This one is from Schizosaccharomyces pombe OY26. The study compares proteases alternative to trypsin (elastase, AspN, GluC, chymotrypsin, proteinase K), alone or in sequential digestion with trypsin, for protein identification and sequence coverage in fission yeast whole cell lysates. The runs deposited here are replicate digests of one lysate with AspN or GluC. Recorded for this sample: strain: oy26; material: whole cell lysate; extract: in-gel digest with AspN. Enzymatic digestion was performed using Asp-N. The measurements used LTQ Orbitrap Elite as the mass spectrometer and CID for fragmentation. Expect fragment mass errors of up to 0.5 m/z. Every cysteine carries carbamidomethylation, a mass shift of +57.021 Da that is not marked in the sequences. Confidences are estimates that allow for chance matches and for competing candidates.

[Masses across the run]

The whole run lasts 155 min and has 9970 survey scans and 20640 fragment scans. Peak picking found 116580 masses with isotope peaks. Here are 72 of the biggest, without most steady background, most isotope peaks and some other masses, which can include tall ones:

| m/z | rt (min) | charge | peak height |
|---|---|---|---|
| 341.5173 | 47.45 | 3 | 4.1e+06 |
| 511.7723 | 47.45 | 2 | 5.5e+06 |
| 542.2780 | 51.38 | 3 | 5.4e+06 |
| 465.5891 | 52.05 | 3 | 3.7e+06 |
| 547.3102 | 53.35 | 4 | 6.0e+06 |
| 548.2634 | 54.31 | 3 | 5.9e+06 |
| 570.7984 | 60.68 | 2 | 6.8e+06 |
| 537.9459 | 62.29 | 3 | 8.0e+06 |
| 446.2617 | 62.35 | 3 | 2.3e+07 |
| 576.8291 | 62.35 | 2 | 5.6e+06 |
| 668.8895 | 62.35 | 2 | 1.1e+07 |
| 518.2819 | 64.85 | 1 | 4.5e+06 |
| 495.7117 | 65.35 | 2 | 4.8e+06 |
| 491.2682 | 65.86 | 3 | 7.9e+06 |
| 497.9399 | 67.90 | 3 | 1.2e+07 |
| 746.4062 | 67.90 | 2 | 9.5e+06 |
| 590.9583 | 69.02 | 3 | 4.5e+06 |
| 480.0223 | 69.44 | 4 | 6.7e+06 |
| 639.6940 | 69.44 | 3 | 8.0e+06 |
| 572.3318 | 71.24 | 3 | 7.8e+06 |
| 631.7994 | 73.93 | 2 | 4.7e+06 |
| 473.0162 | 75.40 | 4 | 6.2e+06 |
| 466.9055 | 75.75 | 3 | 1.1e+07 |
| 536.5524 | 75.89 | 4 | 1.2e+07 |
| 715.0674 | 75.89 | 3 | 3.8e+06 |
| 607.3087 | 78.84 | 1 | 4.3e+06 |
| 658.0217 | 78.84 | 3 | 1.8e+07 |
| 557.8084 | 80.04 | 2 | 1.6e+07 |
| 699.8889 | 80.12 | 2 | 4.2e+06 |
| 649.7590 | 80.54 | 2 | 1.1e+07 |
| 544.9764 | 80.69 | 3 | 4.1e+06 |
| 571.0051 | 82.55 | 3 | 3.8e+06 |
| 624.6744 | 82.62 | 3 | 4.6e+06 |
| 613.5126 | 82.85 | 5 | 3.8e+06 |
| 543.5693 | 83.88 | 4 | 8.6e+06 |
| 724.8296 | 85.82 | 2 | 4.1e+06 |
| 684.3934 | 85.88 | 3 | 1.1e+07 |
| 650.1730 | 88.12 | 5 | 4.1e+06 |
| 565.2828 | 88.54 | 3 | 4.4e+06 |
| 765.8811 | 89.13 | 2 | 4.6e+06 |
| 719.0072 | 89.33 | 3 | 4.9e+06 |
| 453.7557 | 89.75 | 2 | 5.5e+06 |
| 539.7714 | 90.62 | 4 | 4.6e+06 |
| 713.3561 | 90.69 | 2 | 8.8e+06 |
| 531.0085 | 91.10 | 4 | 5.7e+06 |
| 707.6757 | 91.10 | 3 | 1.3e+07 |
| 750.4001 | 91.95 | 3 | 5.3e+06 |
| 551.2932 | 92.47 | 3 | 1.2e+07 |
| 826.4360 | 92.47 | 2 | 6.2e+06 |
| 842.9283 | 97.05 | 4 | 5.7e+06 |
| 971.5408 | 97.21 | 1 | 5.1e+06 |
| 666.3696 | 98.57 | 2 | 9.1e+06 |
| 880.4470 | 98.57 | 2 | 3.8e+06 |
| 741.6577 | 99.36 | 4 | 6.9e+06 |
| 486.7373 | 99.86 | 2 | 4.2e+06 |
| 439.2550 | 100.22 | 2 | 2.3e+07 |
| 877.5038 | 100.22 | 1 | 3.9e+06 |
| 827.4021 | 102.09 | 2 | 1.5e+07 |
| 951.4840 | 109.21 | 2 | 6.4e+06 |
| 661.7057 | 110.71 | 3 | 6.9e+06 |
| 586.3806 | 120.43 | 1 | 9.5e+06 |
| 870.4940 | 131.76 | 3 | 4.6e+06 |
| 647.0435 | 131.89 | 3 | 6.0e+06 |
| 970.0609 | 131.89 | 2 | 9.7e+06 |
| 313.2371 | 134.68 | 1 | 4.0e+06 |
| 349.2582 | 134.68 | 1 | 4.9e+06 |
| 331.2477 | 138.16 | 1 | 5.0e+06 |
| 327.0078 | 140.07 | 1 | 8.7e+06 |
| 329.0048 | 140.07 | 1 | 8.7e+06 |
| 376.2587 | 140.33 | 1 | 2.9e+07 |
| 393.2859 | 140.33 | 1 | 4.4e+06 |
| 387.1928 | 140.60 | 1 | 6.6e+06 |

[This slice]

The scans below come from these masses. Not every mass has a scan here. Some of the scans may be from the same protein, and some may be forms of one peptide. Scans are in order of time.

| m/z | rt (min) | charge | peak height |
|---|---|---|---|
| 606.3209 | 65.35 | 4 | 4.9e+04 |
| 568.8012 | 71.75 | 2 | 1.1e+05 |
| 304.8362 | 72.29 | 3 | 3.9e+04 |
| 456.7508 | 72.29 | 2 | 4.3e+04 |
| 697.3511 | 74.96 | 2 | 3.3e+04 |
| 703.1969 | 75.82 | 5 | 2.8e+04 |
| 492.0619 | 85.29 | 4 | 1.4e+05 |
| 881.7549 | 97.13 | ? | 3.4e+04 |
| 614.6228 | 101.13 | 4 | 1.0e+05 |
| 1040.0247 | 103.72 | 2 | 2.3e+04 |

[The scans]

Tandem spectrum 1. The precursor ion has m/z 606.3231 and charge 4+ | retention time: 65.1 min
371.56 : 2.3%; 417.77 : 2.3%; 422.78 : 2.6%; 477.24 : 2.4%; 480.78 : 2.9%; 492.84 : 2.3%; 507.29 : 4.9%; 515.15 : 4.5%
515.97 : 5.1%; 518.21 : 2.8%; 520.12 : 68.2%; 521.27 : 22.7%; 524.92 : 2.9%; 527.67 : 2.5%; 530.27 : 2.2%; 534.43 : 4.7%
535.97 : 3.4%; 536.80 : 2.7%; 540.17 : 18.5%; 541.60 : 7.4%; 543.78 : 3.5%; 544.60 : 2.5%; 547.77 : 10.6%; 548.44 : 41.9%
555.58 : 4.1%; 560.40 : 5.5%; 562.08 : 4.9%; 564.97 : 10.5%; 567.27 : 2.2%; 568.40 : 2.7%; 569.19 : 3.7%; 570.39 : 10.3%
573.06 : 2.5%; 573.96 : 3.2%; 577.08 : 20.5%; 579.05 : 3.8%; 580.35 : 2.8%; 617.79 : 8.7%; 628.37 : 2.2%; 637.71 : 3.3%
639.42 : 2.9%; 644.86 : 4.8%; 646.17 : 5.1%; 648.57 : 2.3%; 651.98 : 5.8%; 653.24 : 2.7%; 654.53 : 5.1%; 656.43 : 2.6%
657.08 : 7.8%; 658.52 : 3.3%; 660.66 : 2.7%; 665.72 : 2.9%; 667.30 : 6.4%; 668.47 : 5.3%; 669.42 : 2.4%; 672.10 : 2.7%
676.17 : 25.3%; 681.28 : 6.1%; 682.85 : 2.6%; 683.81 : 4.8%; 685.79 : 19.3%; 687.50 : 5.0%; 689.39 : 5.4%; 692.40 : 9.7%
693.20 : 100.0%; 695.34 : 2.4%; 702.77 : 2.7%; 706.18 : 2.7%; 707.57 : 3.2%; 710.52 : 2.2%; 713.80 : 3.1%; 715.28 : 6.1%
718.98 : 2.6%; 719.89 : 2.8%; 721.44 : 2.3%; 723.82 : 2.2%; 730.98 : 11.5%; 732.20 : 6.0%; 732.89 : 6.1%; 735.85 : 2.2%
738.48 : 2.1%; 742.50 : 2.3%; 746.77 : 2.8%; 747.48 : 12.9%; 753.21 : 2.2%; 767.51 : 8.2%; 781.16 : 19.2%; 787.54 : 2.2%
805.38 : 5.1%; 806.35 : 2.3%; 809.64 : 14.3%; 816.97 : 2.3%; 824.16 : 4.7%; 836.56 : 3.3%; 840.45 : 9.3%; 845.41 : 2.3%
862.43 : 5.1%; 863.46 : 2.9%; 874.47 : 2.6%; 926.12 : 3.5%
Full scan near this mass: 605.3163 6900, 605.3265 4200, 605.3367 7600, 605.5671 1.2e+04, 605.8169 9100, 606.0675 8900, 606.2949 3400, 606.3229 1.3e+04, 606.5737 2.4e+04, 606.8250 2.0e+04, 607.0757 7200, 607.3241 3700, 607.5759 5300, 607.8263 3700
What each peak is: 518.21 (b4+); 540.17 (y15+++); 676.17 (y12++ or b6+); 693.20 (b19+++); 781.16 (y14++); 805.38 (b7+); 806.35 (b7+ isotope); 809.64 (y15++); 862.43 (b8+); 863.46 (b8+ isotope)
Best match: DRVFGTEGPLFNEQGKISTKAK
Conf.: 99%
Source protein: Ceramide very long chain fatty acid hydroxylase scs7 (scs7, O13846)

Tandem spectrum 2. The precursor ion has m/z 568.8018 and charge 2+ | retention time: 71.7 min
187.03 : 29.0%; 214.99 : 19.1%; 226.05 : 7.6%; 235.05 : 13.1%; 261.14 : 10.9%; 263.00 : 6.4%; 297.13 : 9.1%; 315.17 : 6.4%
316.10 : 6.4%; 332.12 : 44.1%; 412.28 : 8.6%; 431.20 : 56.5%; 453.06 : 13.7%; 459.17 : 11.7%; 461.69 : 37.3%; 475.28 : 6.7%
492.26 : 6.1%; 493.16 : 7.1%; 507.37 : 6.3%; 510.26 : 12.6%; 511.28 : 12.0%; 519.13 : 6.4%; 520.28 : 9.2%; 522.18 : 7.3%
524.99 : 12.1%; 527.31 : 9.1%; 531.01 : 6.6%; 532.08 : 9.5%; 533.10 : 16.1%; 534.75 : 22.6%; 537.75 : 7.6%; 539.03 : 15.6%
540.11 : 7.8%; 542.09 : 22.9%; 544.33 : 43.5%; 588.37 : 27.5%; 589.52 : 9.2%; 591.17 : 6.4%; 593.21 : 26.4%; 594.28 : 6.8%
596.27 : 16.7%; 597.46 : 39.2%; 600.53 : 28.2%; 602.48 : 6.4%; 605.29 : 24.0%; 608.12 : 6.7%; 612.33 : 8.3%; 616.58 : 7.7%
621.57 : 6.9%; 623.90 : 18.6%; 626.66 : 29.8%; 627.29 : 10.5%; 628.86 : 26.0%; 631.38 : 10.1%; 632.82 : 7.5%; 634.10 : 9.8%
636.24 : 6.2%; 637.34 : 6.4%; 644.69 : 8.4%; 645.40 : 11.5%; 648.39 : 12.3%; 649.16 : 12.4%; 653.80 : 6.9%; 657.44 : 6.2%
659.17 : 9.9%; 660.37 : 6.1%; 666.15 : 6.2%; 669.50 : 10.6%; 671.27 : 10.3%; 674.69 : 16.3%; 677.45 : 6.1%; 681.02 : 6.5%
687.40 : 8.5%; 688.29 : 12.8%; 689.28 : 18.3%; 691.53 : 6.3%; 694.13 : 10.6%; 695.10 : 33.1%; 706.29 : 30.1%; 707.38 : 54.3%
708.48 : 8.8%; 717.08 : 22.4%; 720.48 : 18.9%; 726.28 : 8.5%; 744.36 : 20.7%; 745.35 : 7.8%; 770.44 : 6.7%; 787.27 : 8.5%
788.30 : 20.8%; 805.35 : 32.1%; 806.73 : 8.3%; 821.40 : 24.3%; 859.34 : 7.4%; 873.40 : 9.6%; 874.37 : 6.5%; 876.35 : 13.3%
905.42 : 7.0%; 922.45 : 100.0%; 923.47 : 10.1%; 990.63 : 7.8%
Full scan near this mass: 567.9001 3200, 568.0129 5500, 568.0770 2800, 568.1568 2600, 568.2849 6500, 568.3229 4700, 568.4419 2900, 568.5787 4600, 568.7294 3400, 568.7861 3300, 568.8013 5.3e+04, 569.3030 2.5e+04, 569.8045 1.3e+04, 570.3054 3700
What each peak is: 187.03 (a2+); 214.99 (b2+); 261.14 (y2+); 315.17 (y3-NH3+); 316.10 (b3+); 332.12 (y3+); 431.20 (y4+); 461.69 (y8++); 527.31 (y5-NH3+); 544.33 (y5+); 593.21 (b5+); 594.28 (b5+ isotope); 688.29 (b6-H2O+); 689.28 (b6-NH3+); 706.29 (b6+); 707.38 (y6+); 708.48 (y6+ isotope); 787.27 (b7-H2O+); 788.30 (b7-NH3+); 805.35 (b7+); 821.40 (y7+); 859.34 (b8-NH3+); 876.35 (b8+); 905.42 (y8-NH3+); 922.45 (y8+); 923.47 (y8+ isotope)
Best match: DVTNYLVANK
Conf.: 99%
Source protein: Ceramide very long chain fatty acid hydroxylase scs7 (scs7, O13846)

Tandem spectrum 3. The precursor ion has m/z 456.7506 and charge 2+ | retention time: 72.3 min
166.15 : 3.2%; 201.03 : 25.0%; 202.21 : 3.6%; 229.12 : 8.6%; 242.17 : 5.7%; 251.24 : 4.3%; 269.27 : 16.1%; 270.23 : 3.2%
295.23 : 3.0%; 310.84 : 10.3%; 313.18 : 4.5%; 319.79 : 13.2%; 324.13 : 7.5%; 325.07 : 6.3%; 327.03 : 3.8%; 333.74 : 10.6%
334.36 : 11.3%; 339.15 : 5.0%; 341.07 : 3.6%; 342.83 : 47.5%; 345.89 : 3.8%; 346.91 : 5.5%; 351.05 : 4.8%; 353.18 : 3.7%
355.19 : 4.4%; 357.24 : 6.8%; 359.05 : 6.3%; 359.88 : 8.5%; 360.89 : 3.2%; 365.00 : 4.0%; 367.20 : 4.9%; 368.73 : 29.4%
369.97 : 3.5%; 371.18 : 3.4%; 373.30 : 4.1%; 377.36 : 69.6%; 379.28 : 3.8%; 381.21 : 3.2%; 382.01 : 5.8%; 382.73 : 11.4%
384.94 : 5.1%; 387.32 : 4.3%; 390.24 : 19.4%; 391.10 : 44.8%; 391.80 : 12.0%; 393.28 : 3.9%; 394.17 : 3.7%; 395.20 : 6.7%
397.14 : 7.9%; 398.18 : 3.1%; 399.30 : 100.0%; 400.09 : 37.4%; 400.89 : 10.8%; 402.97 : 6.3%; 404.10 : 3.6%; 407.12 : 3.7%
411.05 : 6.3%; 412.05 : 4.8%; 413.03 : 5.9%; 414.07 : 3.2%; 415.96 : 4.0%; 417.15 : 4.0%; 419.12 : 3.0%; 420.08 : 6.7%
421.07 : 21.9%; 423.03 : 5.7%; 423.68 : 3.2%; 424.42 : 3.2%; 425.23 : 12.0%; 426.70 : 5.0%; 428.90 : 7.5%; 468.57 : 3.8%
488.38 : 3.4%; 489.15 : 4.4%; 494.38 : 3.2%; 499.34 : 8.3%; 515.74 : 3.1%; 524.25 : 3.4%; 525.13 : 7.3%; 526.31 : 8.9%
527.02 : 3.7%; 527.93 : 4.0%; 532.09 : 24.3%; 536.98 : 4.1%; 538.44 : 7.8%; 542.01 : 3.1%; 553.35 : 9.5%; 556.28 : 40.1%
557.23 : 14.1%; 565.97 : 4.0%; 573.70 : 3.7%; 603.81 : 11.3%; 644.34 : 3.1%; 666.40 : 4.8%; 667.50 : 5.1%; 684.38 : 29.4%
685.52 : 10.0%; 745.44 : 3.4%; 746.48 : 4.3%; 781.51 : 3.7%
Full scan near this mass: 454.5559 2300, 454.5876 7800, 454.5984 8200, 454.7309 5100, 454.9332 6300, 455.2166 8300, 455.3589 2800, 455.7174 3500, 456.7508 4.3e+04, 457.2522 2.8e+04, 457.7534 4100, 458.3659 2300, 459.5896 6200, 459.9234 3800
What each peak is: 201.03 (a2+); 229.12 (b2+); 269.27 (y2+); 339.15 (b3-H2O+); 342.83 (y5++); 357.24 (b3+); 391.10 (b6++); 399.30 (y6++); 556.28 (y4+); 557.23 (y4+ isotope); 644.34 (b5+); 666.40 (y5-H2O+); 684.38 (y5+); 685.52 (y5+ isotope); 781.51 (b6+)
Best match: DLKTWHL
Conf.: 95%
Source protein: Ceramide very long chain fatty acid hydroxylase scs7 (scs7, O13846)

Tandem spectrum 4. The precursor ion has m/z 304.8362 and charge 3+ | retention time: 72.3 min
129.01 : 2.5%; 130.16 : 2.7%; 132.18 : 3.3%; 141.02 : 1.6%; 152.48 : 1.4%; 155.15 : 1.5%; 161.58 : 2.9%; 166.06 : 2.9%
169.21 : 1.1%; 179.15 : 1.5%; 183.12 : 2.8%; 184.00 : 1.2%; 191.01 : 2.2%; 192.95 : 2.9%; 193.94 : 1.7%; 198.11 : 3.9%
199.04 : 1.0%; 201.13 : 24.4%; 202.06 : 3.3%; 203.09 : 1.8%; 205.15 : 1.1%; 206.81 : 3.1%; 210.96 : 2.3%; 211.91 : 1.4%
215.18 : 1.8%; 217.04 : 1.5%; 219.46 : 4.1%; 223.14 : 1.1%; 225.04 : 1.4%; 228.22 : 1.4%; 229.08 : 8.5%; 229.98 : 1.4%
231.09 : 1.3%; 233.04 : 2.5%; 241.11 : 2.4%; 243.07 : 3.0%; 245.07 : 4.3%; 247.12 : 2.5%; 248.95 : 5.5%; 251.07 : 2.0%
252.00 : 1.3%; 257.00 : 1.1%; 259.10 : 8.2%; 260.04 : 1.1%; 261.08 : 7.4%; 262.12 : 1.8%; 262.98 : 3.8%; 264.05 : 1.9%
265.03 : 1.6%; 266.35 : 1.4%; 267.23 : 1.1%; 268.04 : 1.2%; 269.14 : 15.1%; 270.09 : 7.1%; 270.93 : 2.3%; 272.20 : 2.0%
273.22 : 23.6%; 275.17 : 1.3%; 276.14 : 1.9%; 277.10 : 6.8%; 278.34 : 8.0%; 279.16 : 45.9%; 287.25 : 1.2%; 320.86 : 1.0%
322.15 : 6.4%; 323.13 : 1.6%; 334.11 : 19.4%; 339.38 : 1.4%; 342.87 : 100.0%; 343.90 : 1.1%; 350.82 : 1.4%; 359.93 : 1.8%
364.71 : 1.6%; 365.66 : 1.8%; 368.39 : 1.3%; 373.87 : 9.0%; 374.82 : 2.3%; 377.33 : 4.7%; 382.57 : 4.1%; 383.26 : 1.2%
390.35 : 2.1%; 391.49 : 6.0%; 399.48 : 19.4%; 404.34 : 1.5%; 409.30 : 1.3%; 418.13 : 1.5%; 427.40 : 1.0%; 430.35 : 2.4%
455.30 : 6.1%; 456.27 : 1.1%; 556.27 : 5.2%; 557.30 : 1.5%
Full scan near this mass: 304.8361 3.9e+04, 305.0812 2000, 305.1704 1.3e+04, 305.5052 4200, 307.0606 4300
Same neutral mass as scan 3, in a different charge state and at about the same time. Shared peaks include scan 3's b2+, y2+, y4+, y5++ and y6++.
What each peak is: 132.18 (y1+); 201.13 (a2+); 229.08 (b2+); 269.14 (y2+); 334.11 (y5-H2O++ or y5-NH3++); 342.87 (y5++); 399.48 (y6++); 455.30 (y3+); 456.27 (y3+ isotope); 556.27 (y4+); 557.30 (y4+ isotope)
Best match: DLKTWHL
Conf.: 99%
Source protein: Ceramide very long chain fatty acid hydroxylase scs7 (scs7, O13846)

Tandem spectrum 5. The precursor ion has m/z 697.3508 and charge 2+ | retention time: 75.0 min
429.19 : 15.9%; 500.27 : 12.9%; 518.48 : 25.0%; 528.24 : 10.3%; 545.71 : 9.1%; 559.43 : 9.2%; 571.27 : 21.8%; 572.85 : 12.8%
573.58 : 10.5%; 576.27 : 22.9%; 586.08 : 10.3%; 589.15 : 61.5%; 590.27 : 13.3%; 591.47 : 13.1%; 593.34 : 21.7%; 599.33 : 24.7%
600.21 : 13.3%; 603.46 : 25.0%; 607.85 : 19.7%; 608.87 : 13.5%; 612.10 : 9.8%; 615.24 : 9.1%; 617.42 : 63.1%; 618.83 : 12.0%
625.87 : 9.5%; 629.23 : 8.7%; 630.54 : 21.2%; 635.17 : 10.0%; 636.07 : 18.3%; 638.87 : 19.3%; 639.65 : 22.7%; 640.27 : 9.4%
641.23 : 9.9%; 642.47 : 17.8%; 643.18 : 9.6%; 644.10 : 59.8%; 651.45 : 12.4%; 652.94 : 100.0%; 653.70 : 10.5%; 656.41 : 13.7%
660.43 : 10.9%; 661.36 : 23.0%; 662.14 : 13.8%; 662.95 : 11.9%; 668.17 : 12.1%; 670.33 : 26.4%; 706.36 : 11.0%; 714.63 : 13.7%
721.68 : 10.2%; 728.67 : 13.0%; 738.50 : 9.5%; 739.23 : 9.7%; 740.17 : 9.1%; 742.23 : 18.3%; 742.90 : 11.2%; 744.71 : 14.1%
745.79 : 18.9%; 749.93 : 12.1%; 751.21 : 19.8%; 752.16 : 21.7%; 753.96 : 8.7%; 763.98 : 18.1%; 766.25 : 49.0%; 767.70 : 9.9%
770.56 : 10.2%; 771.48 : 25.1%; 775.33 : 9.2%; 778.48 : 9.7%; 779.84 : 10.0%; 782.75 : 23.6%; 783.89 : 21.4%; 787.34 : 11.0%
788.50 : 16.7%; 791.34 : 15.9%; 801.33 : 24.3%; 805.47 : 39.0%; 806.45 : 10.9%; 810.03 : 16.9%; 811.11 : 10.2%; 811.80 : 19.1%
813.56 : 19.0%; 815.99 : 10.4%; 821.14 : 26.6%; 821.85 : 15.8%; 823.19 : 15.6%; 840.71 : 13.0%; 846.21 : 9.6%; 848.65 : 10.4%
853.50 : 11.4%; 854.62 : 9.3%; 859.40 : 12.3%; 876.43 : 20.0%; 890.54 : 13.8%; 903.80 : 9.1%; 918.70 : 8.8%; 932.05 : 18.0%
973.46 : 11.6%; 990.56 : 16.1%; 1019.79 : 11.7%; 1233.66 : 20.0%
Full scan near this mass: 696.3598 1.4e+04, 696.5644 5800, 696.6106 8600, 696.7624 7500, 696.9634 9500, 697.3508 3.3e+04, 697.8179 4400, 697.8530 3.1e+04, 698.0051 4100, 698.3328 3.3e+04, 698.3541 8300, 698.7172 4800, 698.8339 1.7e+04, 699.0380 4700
Against scan 2, this peptide measures about 257.10 Da heavier. The peaks in common include scan 2's b5+, b6+, b7+ and b8+. Shifted by that mass: that scan's y2+ to 518.48 (y5+ here), y3+ to 589.15 (y6+ here).
What each peak is: 518.48 (y5+); 576.27 (b5-NH3+); 589.15 (y6+); 590.27 (y6+ isotope); 593.34 (b5+); 617.42 (b11++); 652.94 (b12++); 706.36 (b6+); 805.47 (b7+); 806.45 (b7+ isotope); 876.43 (b8+); 973.46 (b9-NH3+); 990.56 (b9+); 1233.66 (b11+)
Best match: DVTNYLVANKDAA
Conf.: 99%
Source protein: Ceramide very long chain fatty acid hydroxylase scs7 (scs7, O13846)

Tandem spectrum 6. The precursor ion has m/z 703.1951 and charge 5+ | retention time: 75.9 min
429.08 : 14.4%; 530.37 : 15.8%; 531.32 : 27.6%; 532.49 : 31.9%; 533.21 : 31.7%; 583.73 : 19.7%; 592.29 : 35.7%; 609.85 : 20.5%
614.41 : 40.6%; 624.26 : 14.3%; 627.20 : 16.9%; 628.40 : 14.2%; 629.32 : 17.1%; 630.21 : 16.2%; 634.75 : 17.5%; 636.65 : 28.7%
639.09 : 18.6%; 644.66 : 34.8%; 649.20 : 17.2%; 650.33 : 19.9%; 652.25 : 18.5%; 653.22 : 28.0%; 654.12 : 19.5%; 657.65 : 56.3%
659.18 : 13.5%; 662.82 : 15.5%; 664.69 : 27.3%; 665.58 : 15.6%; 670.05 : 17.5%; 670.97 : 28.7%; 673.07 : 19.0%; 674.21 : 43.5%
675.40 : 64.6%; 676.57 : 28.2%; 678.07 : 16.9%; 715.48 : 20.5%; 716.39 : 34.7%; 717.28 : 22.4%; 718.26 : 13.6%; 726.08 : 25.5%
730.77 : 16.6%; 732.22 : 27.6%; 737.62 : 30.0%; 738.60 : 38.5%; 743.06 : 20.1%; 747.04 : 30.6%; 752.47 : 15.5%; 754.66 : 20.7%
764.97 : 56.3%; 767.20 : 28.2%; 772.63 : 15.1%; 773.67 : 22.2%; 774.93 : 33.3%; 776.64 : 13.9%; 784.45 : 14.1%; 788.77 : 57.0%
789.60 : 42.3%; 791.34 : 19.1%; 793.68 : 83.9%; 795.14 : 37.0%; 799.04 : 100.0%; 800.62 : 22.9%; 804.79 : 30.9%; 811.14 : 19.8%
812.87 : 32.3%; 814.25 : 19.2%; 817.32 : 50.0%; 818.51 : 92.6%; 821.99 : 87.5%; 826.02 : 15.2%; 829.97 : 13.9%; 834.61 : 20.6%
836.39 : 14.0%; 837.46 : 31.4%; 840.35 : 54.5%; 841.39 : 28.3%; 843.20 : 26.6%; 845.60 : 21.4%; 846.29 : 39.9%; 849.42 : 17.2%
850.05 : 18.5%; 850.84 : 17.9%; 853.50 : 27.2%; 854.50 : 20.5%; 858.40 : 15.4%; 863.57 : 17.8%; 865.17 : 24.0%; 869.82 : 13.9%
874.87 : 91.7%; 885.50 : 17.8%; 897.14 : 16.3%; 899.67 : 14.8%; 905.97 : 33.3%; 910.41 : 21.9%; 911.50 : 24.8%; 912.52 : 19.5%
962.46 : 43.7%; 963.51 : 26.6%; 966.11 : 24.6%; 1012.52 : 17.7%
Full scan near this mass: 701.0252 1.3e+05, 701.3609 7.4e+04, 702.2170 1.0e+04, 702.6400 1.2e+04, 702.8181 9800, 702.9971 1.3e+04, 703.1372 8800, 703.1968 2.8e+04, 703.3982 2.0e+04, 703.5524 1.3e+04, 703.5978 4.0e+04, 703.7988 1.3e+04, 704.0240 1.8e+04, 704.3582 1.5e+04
What each peak is: 624.26 (y5+); 629.32 (b6+); 716.39 (b7+); 752.47 (y6+); 905.97 (b17++); 962.46 (y8+ or b18++)
Best match: DILN[+0.9840]ATSKSKHSEAVVEILKSAKVPLKNKEFS
Conf.: 40%
Runners-up: DILNATSKSKHSEAVVEILKSAKVPLKNKEFS via the M+1 peak, 30%
A deamidated peptide is hard to tell from a heavier isotope of the unmodified one.
Source protein: Ceramide very long chain fatty acid hydroxylase scs7 (scs7, O13846), if the peptide is right

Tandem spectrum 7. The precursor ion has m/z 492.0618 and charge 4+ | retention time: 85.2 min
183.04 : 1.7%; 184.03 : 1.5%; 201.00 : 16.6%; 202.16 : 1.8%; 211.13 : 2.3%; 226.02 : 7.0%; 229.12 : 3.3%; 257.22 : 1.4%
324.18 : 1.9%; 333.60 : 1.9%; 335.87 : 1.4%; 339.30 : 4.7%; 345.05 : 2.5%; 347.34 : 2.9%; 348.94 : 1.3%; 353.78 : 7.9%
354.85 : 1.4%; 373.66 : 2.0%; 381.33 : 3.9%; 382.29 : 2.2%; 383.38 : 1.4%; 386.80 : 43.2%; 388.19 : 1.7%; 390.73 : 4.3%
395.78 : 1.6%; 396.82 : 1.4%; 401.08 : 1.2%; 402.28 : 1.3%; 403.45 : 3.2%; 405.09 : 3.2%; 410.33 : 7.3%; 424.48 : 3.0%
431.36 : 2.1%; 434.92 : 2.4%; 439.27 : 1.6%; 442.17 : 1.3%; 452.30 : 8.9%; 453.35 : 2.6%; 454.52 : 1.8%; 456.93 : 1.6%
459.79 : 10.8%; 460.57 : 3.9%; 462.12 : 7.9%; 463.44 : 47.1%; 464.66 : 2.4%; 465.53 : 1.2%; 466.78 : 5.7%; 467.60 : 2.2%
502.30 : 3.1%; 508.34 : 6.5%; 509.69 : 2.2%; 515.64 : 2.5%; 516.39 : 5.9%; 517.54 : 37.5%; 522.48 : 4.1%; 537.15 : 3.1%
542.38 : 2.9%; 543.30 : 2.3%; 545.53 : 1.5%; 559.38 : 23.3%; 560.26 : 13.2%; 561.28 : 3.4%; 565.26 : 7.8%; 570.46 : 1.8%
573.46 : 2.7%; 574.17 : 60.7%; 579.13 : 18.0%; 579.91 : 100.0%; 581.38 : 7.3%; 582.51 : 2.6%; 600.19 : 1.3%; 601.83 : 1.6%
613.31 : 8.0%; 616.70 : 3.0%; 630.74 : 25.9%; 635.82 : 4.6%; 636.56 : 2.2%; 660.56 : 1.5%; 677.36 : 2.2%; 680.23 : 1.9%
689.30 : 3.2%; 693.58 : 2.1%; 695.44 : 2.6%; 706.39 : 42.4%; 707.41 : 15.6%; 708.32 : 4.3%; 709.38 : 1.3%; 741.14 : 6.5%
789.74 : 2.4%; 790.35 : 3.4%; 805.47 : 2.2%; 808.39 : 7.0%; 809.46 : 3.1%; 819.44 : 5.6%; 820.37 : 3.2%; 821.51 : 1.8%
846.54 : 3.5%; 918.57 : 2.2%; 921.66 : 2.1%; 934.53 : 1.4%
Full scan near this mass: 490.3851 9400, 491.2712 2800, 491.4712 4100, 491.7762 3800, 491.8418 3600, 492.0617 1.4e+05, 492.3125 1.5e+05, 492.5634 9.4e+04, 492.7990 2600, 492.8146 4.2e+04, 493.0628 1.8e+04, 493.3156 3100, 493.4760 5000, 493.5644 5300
What each peak is: 201.00 (a2+); 211.13 (b2-H2O+); 229.12 (b2+); 386.80 (y10+++); 502.30 (y4+); 517.54 (b9++); 559.38 (y5+); 574.17 (b10++); 579.13 (y10++); 630.74 (b11++); 695.44 (b6+); 706.39 (y6+); 707.41 (y6+ isotope); 808.39 (b7+); 809.46 (b7+ isotope); 819.44 (y7+); 820.37 (y7+ isotope)
Best match: DLKKPLLPQILFGNIKK
Conf.: 99%
Source protein: Ceramide very long chain fatty acid hydroxylase scs7 (scs7, O13846)

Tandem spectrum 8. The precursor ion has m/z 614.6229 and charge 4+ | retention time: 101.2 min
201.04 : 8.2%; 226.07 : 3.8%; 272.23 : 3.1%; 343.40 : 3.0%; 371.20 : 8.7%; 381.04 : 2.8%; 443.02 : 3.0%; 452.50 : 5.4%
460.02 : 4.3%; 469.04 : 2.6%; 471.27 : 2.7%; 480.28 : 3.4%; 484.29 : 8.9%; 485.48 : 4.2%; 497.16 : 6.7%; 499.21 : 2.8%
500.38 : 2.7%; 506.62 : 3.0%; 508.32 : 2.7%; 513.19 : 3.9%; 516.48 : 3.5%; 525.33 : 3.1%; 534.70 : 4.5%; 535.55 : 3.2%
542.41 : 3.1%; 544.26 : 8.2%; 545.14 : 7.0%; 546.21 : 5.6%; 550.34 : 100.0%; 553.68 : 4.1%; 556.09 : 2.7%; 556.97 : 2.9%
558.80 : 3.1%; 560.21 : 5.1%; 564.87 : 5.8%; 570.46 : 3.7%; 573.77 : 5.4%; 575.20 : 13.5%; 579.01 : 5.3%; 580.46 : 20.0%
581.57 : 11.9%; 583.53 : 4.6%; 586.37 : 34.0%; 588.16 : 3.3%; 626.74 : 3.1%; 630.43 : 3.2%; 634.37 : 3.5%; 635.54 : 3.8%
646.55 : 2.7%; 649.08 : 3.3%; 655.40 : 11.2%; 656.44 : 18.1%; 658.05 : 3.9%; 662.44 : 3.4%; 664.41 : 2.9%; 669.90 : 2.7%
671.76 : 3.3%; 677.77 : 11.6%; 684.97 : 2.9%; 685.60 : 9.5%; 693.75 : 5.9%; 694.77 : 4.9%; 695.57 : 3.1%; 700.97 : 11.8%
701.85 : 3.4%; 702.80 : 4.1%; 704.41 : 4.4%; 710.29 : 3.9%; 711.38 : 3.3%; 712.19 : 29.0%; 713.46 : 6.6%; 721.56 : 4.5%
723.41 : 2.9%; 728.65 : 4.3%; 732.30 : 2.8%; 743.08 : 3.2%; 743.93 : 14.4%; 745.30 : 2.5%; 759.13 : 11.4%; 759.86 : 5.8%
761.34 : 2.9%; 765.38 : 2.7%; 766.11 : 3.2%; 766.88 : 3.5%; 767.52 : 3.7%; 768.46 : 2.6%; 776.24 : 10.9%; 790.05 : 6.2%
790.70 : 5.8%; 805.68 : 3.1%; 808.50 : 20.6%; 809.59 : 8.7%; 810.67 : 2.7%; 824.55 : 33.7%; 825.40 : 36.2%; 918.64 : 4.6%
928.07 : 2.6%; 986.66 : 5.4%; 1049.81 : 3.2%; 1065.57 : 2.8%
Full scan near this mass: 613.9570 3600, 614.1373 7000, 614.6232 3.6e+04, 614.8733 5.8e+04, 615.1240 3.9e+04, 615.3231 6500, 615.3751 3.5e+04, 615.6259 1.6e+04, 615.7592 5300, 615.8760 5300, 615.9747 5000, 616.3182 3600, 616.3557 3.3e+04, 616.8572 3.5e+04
Against scan 7, the neutral mass is about 490.24 Da heavier. Shared peaks include scan 7's b7+. Moved by the same mass, divided by the ion's charge: scan 7's y10++ to 824.55 (y14++ here), y10+++ to 550.34 (y14+++ here).
What each peak is: 201.04 (a2+); 550.34 (y14+++); 655.40 (y11++); 712.19 (y12++); 765.38 (y6+); 776.24 (y13++); 808.50 (b7+); 809.59 (b7+ isotope); 824.55 (y14++)
Best match: DLKKPLLPQILFGNIKKDVYL
Conf.: 98%
Source protein: Ceramide very long chain fatty acid hydroxylase scs7 (scs7, O13846)

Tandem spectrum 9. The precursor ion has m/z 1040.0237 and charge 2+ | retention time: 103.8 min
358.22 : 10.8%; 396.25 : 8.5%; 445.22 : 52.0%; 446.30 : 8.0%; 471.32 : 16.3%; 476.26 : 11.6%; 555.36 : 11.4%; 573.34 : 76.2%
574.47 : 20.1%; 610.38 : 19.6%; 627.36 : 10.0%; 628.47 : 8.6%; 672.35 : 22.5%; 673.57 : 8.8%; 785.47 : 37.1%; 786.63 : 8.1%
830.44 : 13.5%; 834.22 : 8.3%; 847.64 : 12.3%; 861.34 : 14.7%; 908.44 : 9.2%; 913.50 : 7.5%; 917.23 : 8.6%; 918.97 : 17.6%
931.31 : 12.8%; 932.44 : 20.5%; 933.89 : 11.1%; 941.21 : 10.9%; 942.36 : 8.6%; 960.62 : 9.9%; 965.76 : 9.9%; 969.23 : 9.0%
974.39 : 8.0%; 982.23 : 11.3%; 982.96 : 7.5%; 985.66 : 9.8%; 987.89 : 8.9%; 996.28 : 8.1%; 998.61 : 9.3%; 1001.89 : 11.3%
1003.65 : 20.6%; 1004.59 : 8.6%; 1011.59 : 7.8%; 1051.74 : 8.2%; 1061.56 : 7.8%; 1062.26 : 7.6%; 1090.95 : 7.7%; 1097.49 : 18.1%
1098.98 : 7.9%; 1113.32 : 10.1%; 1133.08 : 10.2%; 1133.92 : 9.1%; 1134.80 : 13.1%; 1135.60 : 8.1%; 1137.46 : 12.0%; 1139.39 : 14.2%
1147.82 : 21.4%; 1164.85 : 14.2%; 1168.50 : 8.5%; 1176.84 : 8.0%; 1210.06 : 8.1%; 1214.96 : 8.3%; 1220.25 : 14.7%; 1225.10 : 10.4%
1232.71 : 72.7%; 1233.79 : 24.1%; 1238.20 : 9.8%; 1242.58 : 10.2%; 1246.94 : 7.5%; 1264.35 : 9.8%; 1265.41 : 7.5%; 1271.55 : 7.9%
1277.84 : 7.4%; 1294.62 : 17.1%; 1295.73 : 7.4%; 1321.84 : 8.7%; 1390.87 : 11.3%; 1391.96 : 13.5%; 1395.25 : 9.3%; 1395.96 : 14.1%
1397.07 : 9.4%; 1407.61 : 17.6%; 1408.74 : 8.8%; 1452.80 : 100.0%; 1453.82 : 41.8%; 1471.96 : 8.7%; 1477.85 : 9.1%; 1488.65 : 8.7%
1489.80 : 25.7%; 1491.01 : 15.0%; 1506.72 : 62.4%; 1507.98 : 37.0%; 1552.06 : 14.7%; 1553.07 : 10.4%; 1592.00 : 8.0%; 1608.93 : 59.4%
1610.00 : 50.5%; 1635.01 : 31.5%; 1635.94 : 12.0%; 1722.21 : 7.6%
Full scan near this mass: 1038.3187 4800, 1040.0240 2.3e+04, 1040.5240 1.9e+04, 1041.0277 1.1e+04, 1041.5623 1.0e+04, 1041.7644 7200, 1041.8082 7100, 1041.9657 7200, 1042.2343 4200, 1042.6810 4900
What each peak is: 358.22 (b3+); 445.22 (y4+); 446.30 (y4+ isotope); 471.32 (b4+); 555.36 (y5-H2O+); 573.34 (y5+); 574.47 (y5+ isotope); 610.38 (b6-NH3+); 627.36 (b6+); 672.35 (y6+); 785.47 (y7+); 786.63 (y7+ isotope); 830.44 (b8-NH3+); 847.64 (b8+); 932.44 (y8+); 982.96 (y18++); 1061.56 (y9+); 1232.71 (y11+); 1233.79 (y11+ isotope); 1294.62 (b12+); 1295.73 (b12+ isotope); 1407.61 (b13+); 1408.74 (b13+ isotope); 1452.80 (y13+); 1453.82 (y13+ isotope); 1488.65 (b14-H2O+); 1489.80 (b14-NH3+); 1506.72 (b14+); 1608.93 (y15+); 1610.00 (y15+ isotope); 1635.01 (b15+); 1635.94 (b15+ isotope)
Best match: DQNIGVGYGNEFIVKPTDL
Conf.: 99%
Source protein: Ceramide very long chain fatty acid hydroxylase scs7 (scs7, O13846)

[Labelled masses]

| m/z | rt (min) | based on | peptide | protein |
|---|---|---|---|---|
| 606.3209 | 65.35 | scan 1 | DRVFGTEGPLFNEQGKISTKAK | scs7 |
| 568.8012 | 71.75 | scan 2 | DVTNYLVANK | scs7 |
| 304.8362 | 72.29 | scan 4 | DLKTWHL | scs7 |
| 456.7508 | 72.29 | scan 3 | DLKTWHL | scs7 |
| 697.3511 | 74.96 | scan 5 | DVTNYLVANKDAA | scs7 |
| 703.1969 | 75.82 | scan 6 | DILN[+0.9840]ATSKSKHSEAVVEILKSAKVPLKNKEFS (only a guess) | scs7, if the peptide is right |
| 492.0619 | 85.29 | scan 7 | DLKKPLLPQILFGNIKK | scs7 |
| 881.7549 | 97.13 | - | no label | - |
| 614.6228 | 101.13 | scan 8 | DLKKPLLPQILFGNIKKDVYL | scs7 |
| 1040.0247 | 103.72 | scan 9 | DQNIGVGYGNEFIVKPTDL | scs7 |

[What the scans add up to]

- Scans 1, 2, 3, 4, 5, 7, 8 and 9: 7 peptides of Ceramide very long chain fatty acid hydroxylase scs7 (scs7, O13846). These scans cover residues 19-31, 79-97, 108-128, 301-307 and 326-347 of its 347 residues. Scan 6 may belong here too.